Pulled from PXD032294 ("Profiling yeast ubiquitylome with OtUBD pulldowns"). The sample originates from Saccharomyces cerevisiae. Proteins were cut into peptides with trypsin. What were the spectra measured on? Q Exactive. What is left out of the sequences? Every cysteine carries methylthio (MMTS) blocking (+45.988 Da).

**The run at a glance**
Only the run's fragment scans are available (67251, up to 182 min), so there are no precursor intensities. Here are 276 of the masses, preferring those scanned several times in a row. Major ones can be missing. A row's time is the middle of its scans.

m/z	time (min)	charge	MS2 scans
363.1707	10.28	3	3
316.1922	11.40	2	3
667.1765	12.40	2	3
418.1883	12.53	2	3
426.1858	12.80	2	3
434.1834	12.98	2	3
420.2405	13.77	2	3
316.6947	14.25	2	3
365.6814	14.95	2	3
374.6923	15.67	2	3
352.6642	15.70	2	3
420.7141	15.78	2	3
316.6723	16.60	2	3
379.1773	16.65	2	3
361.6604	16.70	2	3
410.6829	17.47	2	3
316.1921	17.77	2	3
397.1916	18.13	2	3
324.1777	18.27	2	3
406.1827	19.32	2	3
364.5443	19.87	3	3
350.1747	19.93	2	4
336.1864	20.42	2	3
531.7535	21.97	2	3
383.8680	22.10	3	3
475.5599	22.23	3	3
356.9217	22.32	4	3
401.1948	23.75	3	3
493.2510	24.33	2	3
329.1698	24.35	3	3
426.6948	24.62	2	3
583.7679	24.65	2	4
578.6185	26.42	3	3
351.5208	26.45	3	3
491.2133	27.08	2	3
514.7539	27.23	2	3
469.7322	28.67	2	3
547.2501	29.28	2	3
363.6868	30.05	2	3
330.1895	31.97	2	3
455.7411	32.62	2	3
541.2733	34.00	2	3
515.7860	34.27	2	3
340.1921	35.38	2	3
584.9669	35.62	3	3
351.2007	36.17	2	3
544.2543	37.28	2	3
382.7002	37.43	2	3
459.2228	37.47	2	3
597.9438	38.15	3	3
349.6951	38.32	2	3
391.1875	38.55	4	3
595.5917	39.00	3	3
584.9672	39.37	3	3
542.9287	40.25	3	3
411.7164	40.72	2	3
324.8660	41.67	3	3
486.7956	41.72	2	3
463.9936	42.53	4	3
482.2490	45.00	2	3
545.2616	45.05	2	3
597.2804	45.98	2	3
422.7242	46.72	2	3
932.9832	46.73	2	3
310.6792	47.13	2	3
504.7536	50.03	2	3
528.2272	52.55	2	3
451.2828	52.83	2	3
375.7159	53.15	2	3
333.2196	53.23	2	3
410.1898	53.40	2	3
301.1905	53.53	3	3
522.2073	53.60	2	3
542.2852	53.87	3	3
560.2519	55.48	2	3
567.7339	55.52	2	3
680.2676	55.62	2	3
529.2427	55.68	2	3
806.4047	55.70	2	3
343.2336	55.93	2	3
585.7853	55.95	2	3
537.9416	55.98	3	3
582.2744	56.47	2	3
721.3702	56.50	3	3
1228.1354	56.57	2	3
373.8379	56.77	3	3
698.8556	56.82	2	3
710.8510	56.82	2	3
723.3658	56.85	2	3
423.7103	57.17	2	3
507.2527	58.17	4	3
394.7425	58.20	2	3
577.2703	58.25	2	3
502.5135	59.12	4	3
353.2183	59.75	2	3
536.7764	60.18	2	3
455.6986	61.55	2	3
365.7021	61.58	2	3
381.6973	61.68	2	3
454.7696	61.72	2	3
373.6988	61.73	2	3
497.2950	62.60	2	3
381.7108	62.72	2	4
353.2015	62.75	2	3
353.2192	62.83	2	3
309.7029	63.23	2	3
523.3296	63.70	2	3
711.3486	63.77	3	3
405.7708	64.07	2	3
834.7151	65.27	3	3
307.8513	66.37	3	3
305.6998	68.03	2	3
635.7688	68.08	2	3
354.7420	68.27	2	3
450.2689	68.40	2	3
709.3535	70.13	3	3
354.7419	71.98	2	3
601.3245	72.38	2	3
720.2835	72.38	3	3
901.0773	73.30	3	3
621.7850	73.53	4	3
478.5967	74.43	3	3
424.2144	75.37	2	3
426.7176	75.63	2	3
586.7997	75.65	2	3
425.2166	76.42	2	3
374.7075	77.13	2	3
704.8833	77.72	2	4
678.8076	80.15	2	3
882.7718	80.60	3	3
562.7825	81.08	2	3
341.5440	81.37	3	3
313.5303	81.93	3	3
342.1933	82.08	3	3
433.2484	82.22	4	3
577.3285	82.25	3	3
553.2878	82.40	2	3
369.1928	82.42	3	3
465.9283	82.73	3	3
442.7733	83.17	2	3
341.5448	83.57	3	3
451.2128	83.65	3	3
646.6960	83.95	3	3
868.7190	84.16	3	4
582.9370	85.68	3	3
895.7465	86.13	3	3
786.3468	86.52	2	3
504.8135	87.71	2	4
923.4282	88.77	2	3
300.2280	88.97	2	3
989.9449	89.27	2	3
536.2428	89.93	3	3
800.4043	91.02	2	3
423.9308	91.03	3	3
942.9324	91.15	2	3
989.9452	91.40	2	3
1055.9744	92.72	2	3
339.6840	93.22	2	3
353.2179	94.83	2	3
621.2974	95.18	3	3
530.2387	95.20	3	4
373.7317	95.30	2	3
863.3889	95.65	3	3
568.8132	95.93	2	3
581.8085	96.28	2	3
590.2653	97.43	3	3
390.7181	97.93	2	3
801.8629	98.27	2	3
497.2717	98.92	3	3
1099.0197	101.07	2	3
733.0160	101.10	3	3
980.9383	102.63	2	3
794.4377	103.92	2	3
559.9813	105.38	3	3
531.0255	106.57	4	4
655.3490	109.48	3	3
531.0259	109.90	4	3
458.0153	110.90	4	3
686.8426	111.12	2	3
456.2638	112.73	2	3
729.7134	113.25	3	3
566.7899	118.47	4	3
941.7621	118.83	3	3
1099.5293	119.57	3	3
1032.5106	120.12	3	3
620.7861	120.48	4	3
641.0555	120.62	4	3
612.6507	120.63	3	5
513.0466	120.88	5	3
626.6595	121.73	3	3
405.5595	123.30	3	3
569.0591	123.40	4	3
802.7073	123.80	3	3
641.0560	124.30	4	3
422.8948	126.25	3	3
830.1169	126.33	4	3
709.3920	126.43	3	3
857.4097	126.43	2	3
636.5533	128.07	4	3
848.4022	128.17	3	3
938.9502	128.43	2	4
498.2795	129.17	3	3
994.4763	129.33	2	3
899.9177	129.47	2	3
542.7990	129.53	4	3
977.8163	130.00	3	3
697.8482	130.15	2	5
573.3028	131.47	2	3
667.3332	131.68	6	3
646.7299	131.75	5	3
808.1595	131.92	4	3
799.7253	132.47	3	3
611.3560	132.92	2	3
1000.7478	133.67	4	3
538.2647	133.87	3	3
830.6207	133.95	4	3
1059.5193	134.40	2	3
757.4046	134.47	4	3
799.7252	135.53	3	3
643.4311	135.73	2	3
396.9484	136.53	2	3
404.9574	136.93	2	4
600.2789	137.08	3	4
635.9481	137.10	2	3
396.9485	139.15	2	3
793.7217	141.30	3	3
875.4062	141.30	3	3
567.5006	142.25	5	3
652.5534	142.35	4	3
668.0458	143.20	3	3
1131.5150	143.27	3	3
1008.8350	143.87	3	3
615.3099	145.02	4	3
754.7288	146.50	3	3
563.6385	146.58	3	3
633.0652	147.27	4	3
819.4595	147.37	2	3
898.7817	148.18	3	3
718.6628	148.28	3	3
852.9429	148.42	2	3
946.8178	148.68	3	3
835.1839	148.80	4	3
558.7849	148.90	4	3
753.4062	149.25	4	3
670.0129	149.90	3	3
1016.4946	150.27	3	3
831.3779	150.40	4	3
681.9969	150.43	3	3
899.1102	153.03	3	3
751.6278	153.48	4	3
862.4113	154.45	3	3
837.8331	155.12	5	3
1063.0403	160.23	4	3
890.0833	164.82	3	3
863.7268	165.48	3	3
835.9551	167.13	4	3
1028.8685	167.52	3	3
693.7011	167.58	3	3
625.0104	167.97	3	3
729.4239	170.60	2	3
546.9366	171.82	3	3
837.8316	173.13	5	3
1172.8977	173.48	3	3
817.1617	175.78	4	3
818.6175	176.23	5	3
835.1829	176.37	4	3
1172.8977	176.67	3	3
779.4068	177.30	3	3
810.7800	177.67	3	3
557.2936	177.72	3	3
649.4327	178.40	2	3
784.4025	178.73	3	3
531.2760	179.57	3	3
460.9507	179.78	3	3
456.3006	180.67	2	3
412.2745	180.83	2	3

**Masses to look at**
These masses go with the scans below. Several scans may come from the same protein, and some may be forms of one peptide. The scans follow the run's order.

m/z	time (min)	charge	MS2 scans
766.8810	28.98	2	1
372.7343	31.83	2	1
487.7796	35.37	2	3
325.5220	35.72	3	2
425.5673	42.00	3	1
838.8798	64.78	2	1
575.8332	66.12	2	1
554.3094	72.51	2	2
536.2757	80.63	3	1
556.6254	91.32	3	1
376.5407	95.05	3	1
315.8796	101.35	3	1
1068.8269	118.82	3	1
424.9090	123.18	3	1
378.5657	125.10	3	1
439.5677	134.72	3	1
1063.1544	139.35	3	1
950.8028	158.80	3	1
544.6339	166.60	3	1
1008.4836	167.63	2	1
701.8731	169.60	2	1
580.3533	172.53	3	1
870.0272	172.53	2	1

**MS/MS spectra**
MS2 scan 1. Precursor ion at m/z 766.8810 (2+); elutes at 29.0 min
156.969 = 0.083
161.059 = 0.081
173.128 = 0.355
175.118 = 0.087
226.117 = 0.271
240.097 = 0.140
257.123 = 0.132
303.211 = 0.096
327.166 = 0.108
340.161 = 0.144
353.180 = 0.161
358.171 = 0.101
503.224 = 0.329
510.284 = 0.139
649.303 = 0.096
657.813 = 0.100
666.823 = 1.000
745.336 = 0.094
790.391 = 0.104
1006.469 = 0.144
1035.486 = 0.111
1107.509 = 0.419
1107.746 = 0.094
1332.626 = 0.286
Peak annotations: a2 (173.128), y1 (175.118), int PQ (226.117), y2 (303.211), int PQT (327.166), y11-H2O++ (657.813), y11++ (666.823), y6 (790.391), y8 (1006.469), y9 (1107.509), y11 (1332.626)
Candidate: TVPQTSEQETEKR
P(correct): 99%
Runners-up: none close
Protein: Transposon Ty1-ER2 Gag-Pol polyprotein (TY1B-ER2, Q03619) (or a close relative)

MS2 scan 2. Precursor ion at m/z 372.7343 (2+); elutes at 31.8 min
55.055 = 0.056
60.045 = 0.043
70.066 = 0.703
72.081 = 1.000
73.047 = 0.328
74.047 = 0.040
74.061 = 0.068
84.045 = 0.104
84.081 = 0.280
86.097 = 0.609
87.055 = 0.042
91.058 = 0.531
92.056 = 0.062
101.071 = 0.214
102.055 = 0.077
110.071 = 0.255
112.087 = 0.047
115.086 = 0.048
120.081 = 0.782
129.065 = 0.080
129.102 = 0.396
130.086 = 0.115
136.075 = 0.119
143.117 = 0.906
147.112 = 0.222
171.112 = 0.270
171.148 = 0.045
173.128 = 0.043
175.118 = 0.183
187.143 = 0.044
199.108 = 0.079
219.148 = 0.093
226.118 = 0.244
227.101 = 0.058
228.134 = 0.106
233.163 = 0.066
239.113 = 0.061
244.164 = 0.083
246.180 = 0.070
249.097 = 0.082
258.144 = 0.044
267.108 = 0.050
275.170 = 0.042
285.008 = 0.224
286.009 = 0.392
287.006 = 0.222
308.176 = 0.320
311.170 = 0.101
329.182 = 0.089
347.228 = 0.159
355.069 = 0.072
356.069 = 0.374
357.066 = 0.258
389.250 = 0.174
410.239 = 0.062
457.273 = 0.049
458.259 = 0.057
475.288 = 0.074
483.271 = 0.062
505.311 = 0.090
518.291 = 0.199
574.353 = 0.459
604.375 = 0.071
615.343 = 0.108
Peak annotations: V immonium (72.081), T immonium (74.061), Q-NH3 immonium (84.045), K-NH3 immonium (84.081), Q immonium (101.071), y1-H2O (129.102), y1-NH3 (130.086), a2 (143.117), y1 (147.112), b2 (171.112), y2 (246.180), int VQT-H2O (311.170), int VQT (329.182), y3 (347.228), y4-H2O (457.273), y4-NH3 (458.259), y4 (475.288), y5 (574.353)
Candidate: AVVQTVK
P(correct): 85%
Runners-up: something else (15%)
Protein: Nucleoporin NUP192 (NUP192, P47054)

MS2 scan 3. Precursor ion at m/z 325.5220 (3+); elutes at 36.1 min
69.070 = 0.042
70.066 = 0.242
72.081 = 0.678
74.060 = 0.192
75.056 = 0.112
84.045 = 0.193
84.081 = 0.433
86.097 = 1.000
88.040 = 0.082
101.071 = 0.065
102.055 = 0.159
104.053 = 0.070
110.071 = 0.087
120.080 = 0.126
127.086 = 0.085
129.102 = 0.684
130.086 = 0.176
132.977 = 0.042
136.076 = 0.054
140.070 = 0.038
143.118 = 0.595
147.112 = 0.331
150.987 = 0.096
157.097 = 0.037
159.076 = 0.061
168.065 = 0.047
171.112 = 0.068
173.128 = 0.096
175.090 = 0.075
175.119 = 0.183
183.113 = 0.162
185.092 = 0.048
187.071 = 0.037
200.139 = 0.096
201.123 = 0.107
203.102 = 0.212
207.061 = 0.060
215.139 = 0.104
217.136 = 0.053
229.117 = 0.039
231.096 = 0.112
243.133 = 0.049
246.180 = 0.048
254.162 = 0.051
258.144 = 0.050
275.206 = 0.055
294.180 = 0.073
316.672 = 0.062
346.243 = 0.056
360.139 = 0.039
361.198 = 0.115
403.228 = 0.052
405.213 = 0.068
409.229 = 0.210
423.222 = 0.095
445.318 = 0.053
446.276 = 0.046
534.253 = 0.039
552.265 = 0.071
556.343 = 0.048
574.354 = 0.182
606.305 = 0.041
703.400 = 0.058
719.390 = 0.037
Peak annotations: V immonium (72.081), y1++ (74.060), E-H2O immonium (84.045), K-NH3 immonium (84.081), L/I immonium (86.097), E immonium (102.055), y1-H2O (129.102), y1-NH3 (130.086), a2 (143.118), y1 (147.112), b2 (171.112), y2 (275.206), y3 (346.243), int TEE (360.139), y4 (445.318), y5-H2O (556.343), y5 (574.354), y6 (703.400)
Candidate: GITEEVAKK
P(correct): 99%
Runners-up: none close
Protein: Large ribosomal subunit protein eL24A (RPL24A, P04449) (or a close relative)

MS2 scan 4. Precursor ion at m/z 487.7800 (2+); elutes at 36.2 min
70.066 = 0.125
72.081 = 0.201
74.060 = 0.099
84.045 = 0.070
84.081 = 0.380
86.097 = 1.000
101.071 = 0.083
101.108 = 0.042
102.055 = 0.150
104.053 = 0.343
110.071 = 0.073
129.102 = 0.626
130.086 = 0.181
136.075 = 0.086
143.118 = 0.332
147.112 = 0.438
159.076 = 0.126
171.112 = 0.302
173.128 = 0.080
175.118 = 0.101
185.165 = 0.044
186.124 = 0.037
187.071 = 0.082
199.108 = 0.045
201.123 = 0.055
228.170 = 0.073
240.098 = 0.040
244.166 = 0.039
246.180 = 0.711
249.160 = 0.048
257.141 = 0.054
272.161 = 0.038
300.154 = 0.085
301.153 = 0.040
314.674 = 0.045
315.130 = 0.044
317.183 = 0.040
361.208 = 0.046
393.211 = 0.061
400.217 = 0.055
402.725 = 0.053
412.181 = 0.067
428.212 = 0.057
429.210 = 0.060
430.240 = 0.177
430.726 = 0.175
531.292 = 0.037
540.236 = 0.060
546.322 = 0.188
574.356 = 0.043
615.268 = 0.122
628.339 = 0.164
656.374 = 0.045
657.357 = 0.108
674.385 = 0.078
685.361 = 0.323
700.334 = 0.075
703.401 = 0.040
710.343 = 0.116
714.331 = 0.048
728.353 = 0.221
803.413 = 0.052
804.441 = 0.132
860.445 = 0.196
Same neutral mass as scan 3, at another charge and at about the same time. Shared peaks include that scan's b2, y1, y5 and y6.
Peak annotations: V immonium (72.081), T immonium (74.060), E-H2O immonium (84.045), K-NH3 immonium (84.081), L/I immonium (86.097), K immonium (101.108), E immonium (102.055), y1-H2O (129.102), y1-NH3 (130.086), a2 (143.118), y1 (147.112), b2 (171.112), a3 (244.166), b3 (272.161), int EVA (300.154), y7++ (402.725), y5 (574.356), y6 (703.401), y7 (804.441)
Candidate: GITEEVAKK
P(correct): 98%
Runners-up: none close
Protein: Large ribosomal subunit protein eL24A (RPL24A, P04449) (or a close relative)

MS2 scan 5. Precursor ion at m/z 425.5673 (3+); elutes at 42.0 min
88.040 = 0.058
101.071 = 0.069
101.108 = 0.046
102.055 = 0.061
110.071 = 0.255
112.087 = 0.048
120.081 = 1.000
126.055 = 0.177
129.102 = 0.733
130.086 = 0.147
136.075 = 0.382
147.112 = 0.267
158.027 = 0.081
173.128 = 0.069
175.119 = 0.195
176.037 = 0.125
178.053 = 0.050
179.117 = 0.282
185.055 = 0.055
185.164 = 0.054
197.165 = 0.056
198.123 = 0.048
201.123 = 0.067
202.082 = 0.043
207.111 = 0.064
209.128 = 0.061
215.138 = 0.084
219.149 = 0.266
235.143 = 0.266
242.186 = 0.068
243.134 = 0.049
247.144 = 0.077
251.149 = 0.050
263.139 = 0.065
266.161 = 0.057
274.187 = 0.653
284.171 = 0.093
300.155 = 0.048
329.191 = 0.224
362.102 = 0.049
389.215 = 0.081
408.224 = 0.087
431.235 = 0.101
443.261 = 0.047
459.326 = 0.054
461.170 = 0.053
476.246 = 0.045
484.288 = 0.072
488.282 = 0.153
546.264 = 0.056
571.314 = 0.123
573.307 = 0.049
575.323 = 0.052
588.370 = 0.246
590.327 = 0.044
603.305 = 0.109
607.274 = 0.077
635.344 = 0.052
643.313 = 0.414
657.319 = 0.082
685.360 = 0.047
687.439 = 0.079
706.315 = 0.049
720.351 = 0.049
Peak annotations: a1 (101.108), H immonium (110.071), F immonium (120.081), y1-H2O (129.102), y1-NH3 (130.086), y1 (147.112), b2 (242.186), y2-H2O (266.161), y2 (284.171), b4 (443.261), y4 (484.288), y5 (571.314), b5-NH3 (573.307), b5 (590.327), y6 (685.360)
Candidate: KISNFNSSLHK
P(correct): 99%
Runners-up: none close
Protein: Nucleoporin NUP192 (NUP192, P47054)

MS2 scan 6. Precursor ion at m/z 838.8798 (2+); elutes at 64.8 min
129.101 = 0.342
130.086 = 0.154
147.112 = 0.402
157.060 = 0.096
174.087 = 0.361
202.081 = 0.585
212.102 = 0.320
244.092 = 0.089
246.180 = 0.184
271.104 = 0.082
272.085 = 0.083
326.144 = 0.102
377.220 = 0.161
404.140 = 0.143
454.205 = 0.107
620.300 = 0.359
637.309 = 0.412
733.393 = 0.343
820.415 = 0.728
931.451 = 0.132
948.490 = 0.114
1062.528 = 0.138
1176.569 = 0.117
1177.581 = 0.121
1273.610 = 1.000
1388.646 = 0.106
Peak annotations: y1-H2O (129.101), y1-NH3 (130.086), y1 (147.112), a2 (174.087), b2 (202.081), int PN (212.102), int NE (244.092), y2 (246.180), b3-H2O (271.104), b3-NH3 (272.085), int PNN (326.144), y3 (377.220), b4 (404.140), int PNNQ (454.205), y5 (620.300), y11++ (637.309), y6 (733.393), y7 (820.415), y8-NH3 (931.451), y8 (948.490), y9 (1062.528), y10 (1176.569), y10 isotope (1177.581), y11 (1273.610), y12 (1388.646)
Candidate: NSSDPNNQSLNEMVK
P(correct): 99%
Runners-up: none close
Protein: Nucleoporin NUP192 (NUP192, P47054)

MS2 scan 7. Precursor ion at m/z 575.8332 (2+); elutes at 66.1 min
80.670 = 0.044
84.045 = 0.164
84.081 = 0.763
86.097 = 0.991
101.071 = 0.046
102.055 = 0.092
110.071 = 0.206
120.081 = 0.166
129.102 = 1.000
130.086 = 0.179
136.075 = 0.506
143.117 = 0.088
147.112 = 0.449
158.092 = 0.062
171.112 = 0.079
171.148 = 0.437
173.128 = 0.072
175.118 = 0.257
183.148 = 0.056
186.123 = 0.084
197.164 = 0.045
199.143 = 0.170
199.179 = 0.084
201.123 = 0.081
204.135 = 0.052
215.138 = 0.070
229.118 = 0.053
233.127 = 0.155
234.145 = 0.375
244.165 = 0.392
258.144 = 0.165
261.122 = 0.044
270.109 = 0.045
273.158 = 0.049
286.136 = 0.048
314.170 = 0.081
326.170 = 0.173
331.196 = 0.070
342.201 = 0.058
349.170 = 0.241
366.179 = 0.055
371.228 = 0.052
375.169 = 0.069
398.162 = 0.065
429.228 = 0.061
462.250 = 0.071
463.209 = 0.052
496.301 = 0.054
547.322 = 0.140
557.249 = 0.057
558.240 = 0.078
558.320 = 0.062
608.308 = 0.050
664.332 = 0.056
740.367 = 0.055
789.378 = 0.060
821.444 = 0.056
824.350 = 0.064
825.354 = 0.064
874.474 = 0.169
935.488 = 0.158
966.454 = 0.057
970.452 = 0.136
Peak annotations: no ion series assigned
Candidate: no confident match

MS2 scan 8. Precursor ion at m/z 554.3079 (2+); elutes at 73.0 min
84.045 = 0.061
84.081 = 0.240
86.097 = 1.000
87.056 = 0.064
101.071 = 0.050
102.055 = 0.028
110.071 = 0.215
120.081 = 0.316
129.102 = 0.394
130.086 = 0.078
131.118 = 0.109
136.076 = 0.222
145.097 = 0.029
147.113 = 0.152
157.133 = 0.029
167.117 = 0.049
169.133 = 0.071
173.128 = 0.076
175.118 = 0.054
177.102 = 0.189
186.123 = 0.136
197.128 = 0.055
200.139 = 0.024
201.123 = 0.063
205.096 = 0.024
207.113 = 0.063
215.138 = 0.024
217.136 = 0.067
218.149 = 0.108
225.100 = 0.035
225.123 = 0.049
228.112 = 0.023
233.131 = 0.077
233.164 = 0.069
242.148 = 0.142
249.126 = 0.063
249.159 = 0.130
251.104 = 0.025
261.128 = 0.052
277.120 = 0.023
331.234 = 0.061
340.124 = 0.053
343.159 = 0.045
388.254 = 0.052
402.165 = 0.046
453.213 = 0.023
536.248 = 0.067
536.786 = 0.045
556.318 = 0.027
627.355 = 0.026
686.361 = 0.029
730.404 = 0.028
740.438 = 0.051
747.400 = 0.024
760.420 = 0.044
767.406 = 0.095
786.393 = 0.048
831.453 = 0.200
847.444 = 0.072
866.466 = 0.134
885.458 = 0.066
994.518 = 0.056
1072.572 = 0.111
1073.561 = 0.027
Peak annotations: Q-NH3 immonium (84.045), L/I immonium (86.097), Q immonium (101.071), Y immonium (136.076), y1 (175.118), b2-NH3 (225.123), b2 (242.148), y6 (767.406), y7 (866.466), y8 (994.518)
Candidate: LQVYIQTSR
P(correct): 30%
Runners-up: something else (70%)
Protein: Ribosomal RNA small subunit methyltransferase NEP1 (EMG1, Q06287), if the peptide is right

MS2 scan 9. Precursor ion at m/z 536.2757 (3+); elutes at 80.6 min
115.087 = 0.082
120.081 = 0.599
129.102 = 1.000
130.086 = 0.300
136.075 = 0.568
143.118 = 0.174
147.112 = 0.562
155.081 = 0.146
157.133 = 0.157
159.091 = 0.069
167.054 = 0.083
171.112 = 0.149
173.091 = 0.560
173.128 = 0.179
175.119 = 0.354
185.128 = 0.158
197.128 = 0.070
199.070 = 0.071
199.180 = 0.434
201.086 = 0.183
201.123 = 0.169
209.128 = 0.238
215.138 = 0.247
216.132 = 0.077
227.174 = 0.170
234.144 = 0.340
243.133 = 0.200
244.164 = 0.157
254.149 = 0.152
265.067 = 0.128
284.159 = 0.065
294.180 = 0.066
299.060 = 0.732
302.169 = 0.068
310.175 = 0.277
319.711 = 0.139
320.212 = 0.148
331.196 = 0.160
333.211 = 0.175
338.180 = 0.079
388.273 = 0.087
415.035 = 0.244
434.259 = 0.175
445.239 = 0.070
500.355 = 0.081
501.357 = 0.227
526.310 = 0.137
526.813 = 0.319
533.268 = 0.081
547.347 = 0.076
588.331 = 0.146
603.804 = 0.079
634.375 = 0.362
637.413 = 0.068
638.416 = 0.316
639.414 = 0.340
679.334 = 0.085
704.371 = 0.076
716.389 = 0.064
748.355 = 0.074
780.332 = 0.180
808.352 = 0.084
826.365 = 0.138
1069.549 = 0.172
Peak annotations: F immonium (120.081), y1-H2O (129.102), y1-NH3 (130.086), y1 (147.112), a2 (173.091), b2 (201.086), y2-H2O (216.132), y2 (234.144), int SLT-H2O (284.159), int SLT (302.169), y3 (333.211), int SLH (338.180), y4 (434.259), y5 (547.347), y11++ (603.804), y6 (634.375), b8-H2O (808.352), b8 (826.365), y10 (1069.549)
Candidate: AESLHSNSFSLTVSK
P(correct): 99%
Runners-up: none close
Protein: Nucleoporin NUP192 (NUP192, P47054)

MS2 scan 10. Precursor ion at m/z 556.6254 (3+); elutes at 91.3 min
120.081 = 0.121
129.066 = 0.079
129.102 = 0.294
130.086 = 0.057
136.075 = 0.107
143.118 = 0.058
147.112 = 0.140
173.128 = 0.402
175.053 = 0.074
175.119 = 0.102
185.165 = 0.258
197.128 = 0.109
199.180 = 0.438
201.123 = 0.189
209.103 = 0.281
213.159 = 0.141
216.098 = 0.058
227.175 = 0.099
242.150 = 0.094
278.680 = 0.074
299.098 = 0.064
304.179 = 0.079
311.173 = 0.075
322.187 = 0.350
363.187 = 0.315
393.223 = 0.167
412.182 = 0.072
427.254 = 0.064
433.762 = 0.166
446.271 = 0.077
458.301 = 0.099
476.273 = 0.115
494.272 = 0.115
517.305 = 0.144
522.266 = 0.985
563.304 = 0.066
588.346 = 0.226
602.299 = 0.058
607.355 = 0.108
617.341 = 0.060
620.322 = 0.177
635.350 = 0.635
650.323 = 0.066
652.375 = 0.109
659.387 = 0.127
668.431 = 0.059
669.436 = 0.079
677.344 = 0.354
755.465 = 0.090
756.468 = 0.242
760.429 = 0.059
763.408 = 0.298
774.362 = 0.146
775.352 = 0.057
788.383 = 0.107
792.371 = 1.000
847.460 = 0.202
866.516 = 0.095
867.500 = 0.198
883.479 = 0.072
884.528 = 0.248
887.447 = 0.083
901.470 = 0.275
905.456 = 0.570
Peak annotations: no ion series assigned
Candidate: no peptide assigned

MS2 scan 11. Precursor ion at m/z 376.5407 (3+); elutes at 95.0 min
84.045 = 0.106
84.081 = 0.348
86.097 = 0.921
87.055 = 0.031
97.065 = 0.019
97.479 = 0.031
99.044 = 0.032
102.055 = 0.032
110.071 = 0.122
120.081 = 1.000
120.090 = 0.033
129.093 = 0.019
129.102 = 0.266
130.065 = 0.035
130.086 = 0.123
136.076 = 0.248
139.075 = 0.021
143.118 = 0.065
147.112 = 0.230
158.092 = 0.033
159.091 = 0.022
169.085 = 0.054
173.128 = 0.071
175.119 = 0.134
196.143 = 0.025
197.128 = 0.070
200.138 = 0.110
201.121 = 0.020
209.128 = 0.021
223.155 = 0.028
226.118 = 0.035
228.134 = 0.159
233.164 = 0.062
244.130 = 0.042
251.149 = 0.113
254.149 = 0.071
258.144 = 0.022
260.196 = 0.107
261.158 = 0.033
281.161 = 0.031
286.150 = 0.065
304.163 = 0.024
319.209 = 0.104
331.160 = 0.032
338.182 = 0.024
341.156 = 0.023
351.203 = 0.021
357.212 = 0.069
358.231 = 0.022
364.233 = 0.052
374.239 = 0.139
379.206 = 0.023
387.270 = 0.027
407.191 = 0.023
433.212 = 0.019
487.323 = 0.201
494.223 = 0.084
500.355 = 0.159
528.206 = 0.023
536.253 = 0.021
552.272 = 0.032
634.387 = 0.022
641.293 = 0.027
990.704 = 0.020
Peak annotations: K-NH3 immonium (84.081), L/I immonium (86.097), N immonium (87.055), F immonium (120.081), y1-H2O (129.102), y1-NH3 (130.086), Y immonium (136.076), y1 (147.112), int LN-CO (200.138), b2-H2O (226.118), int LN (228.134), int FL-CO (233.164), b2 (244.130), y2 (260.196), int FL (261.158), b3 (331.160), y3-NH3 (357.212), y3 (374.239), y4 (487.323), b4 (494.223), y5 (634.387), b5 (641.293)
Candidate: DKSYFLNLK
P(correct): 99%
Runners-up: none close
Protein: Golgi to ER traffic protein 4 (GET4, Q12125)

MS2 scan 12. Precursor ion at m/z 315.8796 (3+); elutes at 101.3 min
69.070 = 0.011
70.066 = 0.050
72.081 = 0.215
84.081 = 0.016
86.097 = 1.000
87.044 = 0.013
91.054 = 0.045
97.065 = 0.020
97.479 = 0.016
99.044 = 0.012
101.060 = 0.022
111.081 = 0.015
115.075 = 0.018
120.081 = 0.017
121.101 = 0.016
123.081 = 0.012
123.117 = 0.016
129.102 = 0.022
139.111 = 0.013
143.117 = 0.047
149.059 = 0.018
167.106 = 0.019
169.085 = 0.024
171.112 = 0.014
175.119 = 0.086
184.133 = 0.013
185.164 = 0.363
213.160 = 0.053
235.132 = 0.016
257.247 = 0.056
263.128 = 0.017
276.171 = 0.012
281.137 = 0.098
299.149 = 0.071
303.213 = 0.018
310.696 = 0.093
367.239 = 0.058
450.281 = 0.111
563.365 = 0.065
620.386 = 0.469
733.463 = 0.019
Peak annotations: V immonium (72.081), K-NH3 immonium (84.081), L/I immonium (86.097), F immonium (120.081), int IG-CO (143.117), int IG (171.112), y1 (175.119), a2 (185.164), b2 (213.160), int FK (276.171), y2 (303.213), y5++ (310.696), y6++ (367.239), y3 (450.281), y4 (563.365), y5 (620.386), y6 (733.463)
Candidate: LVIGIFKR
P(correct): 99%
Runners-up: none close
Protein: Nucleoporin NUP192 (NUP192, P47054)

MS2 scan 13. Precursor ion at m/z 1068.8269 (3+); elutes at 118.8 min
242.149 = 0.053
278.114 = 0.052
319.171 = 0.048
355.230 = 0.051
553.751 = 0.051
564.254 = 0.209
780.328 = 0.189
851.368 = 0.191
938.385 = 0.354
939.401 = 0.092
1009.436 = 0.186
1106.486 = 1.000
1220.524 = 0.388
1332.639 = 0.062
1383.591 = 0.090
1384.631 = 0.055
Peak annotations: b2 (242.149), int YN (278.114), y3 (319.171), b3 (355.230), y11++ (553.751), y5 (564.254), y7 (780.328), y8 (851.368), y9 (938.385), y10 (1009.436), y11 (1106.486), y12 (1220.524), y13 (1383.591)
Candidate: QLLDDEKIFSQTTNSTYNPASATDNMSGR
P(correct): 90%
Runners-up: none close
Protein: Nucleoporin NUP192 (NUP192, P47054)

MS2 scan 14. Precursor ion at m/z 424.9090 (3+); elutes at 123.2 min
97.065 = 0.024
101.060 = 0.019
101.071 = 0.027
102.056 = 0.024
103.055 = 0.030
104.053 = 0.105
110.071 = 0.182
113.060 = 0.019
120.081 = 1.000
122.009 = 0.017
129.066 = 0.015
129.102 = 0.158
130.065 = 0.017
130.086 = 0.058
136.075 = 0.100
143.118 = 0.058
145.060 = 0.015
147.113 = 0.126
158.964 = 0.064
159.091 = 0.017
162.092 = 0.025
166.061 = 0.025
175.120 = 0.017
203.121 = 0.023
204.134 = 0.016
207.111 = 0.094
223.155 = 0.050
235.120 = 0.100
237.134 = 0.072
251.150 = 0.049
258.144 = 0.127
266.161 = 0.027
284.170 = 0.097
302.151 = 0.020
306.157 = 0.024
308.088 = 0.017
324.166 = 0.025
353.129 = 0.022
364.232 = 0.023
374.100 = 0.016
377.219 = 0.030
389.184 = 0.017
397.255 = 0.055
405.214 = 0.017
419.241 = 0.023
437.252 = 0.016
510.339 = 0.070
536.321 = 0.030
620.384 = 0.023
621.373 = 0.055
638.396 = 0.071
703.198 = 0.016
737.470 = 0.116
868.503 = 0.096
Peak annotations: Q immonium (101.071), M immonium (104.053), H immonium (110.071), F immonium (120.081), y1-H2O (129.102), y1-NH3 (130.086), int SG (145.060), y1 (147.113), a2 (207.111), int LH-CO (223.155), int LH (251.150), int SGL (258.144), y2-H2O (266.161), y2 (284.170), int GLM (302.151), int LLH (364.232), a4 (377.219), int SGLM (389.184), y3 (397.255), b4 (405.214), y4 (510.339), y5-NH3 (621.373), y5 (638.396), y6 (737.470), y7 (868.503)
Candidate: FSGLMVQLLHK
P(correct): 99%
Runners-up: none close
Protein: Ribosomal RNA small subunit methyltransferase NEP1 (EMG1, Q06287)

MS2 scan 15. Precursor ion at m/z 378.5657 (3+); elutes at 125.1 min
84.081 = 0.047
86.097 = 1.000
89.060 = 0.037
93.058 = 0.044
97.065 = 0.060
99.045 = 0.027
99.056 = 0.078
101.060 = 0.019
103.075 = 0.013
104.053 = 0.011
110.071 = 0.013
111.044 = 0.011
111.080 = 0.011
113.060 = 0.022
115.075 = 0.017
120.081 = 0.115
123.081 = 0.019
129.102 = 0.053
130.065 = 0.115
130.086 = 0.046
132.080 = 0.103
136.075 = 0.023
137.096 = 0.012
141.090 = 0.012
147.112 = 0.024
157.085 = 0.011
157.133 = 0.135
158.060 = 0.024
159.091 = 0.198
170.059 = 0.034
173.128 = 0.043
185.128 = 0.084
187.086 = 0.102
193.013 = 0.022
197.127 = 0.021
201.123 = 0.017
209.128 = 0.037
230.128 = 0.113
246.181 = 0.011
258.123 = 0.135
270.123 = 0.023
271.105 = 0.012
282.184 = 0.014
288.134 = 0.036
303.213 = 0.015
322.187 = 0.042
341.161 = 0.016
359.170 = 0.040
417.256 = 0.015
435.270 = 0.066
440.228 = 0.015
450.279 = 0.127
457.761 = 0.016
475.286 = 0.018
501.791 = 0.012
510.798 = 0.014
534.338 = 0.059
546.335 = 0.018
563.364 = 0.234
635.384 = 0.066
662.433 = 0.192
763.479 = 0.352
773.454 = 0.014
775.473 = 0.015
Peak annotations: K-NH3 immonium (84.081), L/I immonium (86.097), F immonium (120.081), y1-H2O (129.102), y1-NH3 (130.086), y1 (147.112), a2 (157.133), W immonium (159.091), int TV-CO (173.128), b2 (185.128), int TV (201.123), int AW-CO (230.128), int AW (258.123), int WT-H2O (270.123), y4++ (282.184), int WT (288.134), y2 (303.213), int AWT-H2O (341.161), int AWT (359.170), int LFR (417.256), y3 (450.279), y7++ (475.286), y8-H2O++ (501.791), y8++ (510.798), y4-NH3 (546.335), y4 (563.364), y5 (662.433), y6 (763.479)
Candidate: IAWTVLFRK
P(correct): 99%
Runners-up: none close
Protein: Large ribosomal subunit protein eL24A (RPL24A, P04449) (or a close relative)

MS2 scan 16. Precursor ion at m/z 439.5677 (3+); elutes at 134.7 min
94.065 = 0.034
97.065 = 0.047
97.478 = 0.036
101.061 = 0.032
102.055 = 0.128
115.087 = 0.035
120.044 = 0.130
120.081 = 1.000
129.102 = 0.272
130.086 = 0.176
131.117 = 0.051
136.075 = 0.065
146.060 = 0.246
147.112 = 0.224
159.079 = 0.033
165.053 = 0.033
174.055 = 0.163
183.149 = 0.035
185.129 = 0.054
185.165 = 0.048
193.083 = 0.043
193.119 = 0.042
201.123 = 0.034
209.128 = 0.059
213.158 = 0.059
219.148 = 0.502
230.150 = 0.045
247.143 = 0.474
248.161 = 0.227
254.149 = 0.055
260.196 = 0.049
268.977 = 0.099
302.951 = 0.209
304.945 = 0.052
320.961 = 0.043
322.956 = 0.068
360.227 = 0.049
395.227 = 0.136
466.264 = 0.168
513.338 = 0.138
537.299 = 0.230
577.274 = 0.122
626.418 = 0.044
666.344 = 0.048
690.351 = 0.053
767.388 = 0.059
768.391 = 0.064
Peak annotations: no ion series assigned
Candidate: unassigned

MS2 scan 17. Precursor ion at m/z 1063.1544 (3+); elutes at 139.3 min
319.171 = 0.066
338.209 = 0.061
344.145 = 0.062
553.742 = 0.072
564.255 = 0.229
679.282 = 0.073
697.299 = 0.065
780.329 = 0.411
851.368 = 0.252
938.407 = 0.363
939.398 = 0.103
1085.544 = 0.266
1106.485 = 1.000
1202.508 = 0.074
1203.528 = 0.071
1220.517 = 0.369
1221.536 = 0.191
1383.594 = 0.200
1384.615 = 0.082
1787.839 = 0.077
Compared with scan 13, this peptide measures about 17.02 Da lighter. Shared peaks include that scan's y5, y7, y8, y9, y11, y11++, y12 and y13. Moved by the same mass: scan 13's b3 to 338.209.
Peak annotations: y3 (319.171), b3 (338.209), int LDD (344.145), y11++ (553.742), y5 (564.255), y6 (679.282), b6 (697.299), y7 (780.329), y8 (851.368), y9 (938.407), b9 (1085.544), y11 (1106.485), y12-H2O (1202.508), y12-NH3 (1203.528), y12 (1220.517), y13 (1383.594), b16-NH3 (1787.839)
Candidate: (-17.03)-QLLDDEKIFSQTTNSTYNPASATDNMSGR
P(correct): 90%
Runners-up: none close
Protein: Nucleoporin NUP192 (NUP192, P47054)

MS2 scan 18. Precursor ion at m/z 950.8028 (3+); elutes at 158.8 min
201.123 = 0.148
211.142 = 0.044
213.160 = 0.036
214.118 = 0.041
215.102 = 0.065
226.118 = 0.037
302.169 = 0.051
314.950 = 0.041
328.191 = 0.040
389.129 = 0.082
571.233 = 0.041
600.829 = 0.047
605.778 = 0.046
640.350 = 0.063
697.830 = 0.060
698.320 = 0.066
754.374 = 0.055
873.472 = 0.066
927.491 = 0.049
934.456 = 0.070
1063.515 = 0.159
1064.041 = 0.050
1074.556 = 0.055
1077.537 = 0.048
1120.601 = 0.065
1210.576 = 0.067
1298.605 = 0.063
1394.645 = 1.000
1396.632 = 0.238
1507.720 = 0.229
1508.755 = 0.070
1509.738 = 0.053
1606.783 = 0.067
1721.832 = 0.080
Peak annotations: no ion series assigned
Candidate: unassigned

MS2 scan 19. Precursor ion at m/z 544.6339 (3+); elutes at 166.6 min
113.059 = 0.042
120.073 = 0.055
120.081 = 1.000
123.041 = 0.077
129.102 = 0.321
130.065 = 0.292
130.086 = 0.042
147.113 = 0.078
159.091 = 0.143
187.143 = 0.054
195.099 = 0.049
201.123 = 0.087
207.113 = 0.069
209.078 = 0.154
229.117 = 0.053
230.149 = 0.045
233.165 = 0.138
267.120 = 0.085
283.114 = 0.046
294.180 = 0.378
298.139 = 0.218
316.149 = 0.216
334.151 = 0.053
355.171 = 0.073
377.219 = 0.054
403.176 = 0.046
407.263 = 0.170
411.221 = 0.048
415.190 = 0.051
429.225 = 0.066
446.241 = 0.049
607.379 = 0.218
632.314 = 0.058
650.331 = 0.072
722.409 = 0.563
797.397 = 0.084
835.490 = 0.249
Peak annotations: F immonium (120.081), y1-H2O (129.102), y1-NH3 (130.086), y1 (147.113), W immonium (159.091), int SL (201.123), int LD (229.117), b2 (230.149), y2 (294.180), int LDS-H2O (298.139), int LDS (316.149), b3 (377.219), y3 (407.263), y5 (607.379), b5-H2O (632.314), b5 (650.331), y6 (722.409), b6 (797.397), y7 (835.490)
Candidate: TKFWSFLDSLIFK
P(correct): 99%
Runners-up: none close
Protein: Nucleoporin NUP192 (NUP192, P47054)

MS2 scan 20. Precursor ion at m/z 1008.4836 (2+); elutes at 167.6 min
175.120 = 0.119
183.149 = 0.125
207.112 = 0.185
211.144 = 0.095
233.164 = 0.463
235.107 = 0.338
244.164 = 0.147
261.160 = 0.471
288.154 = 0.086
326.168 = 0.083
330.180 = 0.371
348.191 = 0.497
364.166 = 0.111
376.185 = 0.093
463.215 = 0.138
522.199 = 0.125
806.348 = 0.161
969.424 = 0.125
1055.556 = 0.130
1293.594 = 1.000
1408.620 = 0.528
Peak annotations: int PL-CO (183.149), int FS-CO (207.112), int PL (211.144), a2 (233.164), int FS (235.107), y2 (244.164), b2 (261.160), int LDP (326.168), b3-H2O (330.180), b3 (348.191), int FLD (376.185), int SFLD (463.215), y4 (522.199), y7 (806.348), y8 (969.424), y11 (1293.594), y12 (1408.620)
Candidate: LFSFLDPLNYGNICEPK
P(correct): 99%
Runners-up: none close
Protein: Nucleoporin NUP192 (NUP192, P47054)

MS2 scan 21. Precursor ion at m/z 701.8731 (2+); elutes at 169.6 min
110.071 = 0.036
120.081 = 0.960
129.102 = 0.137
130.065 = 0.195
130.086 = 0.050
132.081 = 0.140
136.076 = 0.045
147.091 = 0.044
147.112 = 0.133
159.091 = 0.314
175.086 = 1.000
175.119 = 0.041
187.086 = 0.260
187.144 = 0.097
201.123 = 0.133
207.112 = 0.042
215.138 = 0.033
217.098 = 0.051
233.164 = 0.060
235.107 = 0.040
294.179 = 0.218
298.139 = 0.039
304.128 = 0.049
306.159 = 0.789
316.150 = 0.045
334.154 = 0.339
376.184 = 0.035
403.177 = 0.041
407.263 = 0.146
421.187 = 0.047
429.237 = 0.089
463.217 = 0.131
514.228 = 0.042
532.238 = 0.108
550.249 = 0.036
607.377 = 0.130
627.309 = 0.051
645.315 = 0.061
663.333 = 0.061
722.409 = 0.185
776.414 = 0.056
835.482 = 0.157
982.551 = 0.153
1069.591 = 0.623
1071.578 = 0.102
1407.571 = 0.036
Relative to scan 19, the neutral mass is about 229.15 Da lighter. Shared peaks include that scan's y1, y2, y3, y5, y6 and y7. Shifted by that mass: scan 19's b5 to 421.187 (b3 here).
Peak annotations: F immonium (120.081), y1-H2O (129.102), y1-NH3 (130.086), y1 (147.112), W immonium (159.091), int SL (201.123), int SF-CO (207.112), int SF-H2O (217.098), int SF (235.107), y2 (294.179), int LDS-H2O (298.139), a2 (306.159), int LDS (316.150), b2 (334.154), int FLD (376.184), b3-H2O (403.177), y3 (407.263), b3 (421.187), int SFLD (463.217), b4-H2O (550.249), y5 (607.377), b5-H2O (663.333), y6 (722.409), y7 (835.482), y8 (982.551), y9 (1069.591)
Candidate: FWSFLDSLIFK
P(correct): 99%
Runners-up: none close
Protein: Nucleoporin NUP192 (NUP192, P47054)

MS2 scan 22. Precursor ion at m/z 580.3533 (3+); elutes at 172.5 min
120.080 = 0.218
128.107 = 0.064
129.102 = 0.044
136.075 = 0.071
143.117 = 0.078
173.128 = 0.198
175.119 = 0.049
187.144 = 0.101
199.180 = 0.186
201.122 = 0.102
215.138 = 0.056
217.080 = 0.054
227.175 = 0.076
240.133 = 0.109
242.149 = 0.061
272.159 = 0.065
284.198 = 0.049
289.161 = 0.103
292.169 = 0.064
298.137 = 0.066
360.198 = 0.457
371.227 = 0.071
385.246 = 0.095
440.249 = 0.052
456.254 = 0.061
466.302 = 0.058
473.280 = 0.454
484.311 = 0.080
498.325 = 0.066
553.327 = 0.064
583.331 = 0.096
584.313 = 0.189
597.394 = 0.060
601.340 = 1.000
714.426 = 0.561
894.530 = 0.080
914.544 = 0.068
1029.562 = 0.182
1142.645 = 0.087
Peak annotations: a2 (173.128), y1 (175.119), int IL-CO (199.180), b2 (201.122), int IL (227.175), b3-H2O (240.133), int IQ (242.149), int TGI (272.159), int GIL (284.198), y2 (289.161), y3 (360.198), b4 (371.227), int TGIL (385.246), y4-NH3 (456.254), b5-H2O (466.302), y4 (473.280), b5 (484.311), y5-NH3 (584.313), b6 (597.394), y5 (601.340), y6 (714.426), b9-H2O (894.530), y8 (914.544), y9 (1029.562), y10 (1142.645)
Candidate: VTGILLLDSLIQLANR
P(correct): 99%
Runners-up: none close
Protein: Nucleoporin NUP192 (NUP192, P47054)

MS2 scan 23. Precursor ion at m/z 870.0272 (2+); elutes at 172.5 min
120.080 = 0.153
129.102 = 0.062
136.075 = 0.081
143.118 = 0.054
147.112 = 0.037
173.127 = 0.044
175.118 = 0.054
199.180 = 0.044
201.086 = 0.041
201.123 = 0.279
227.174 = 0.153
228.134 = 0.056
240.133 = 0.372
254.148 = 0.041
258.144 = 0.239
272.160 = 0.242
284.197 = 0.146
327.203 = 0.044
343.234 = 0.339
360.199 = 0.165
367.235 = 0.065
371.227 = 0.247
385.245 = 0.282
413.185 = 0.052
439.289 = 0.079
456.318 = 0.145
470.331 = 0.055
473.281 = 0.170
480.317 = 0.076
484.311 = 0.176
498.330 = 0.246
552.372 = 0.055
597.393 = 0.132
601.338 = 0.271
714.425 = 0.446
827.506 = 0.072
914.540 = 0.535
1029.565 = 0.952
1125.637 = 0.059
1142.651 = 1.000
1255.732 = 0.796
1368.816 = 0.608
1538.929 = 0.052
Same neutral mass as scan 22, in a different charge state and at about the same time. Recurring here: scan 22's y1, y3, y4, y5, y6, y8, y9 and y10.
Peak annotations: a2 (173.127), y1 (175.118), int IL-CO (199.180), b2 (201.123), int IL (227.174), b3-H2O (240.133), int TGI-H2O (254.148), b3 (258.144), int TGI (272.160), int GIL (284.197), a4 (343.234), y3 (360.199), b4 (371.227), int TGIL (385.245), a5 (456.318), y4 (473.281), b5 (484.311), b6 (597.393), y5 (601.338), y6 (714.425), y7 (827.506), y8 (914.540), y9 (1029.565), y10 (1142.651), y11 (1255.732), y12 (1368.816), y14 (1538.929)
Candidate: VTGILLLDSLIQLANR
P(correct): 99%
Runners-up: none close
Protein: Nucleoporin NUP192 (NUP192, P47054)

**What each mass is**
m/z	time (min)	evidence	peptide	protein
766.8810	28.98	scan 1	TVPQTSEQETEKR	TY1B-ER2 (or a close relative)
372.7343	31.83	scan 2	AVVQTVK	NUP192
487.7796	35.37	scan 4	GITEEVAKK	RPL24A (or a close relative)
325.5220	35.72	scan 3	GITEEVAKK	RPL24A (or a close relative)
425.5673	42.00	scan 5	KISNFNSSLHK	NUP192
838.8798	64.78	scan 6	NSSDPNNQSLNEMVK	NUP192
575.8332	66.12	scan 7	unassigned	-
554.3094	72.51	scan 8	LQVYIQTSR (only a guess)	EMG1, if the peptide is right
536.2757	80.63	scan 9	AESLHSNSFSLTVSK	NUP192
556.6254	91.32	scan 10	unassigned	-
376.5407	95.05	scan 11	DKSYFLNLK	GET4
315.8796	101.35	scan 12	LVIGIFKR	NUP192
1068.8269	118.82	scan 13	QLLDDEKIFSQTTNSTYNPASATDNMSGR	NUP192
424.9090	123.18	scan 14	FSGLMVQLLHK	EMG1
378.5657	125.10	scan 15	IAWTVLFRK	RPL24A (or a close relative)
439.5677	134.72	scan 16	unassigned	-
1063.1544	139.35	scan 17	(-17.03)-QLLDDEKIFSQTTNSTYNPASATDNMSGR	NUP192
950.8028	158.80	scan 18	unassigned	-
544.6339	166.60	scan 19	TKFWSFLDSLIFK	NUP192
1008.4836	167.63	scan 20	LFSFLDPLNYGNICEPK	NUP192
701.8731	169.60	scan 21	FWSFLDSLIFK	NUP192
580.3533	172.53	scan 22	VTGILLLDSLIQLANR	NUP192
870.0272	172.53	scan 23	VTGILLLDSLIQLANR	NUP192

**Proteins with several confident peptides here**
- Scans 2, 5, 6, 9, 12, 13, 17, 19, 20, 21, 22 and 23: 10 peptides of Nucleoporin NUP192 (NUP192, P47054). These scans cover residues 359-387, 568-578, 669-681, 1194-1210, 1254-1268, 1454-1469, 1621-1627, 1636-1643 and 1654-1668 of its 1683 residues.
- Scans 3, 4 and 15: 2 peptides of Large ribosomal subunit protein eL24A (RPL24A, P04449). These scans cover residues 49-57 and 62-70 of its 155 residues. Each could also come from a close relative.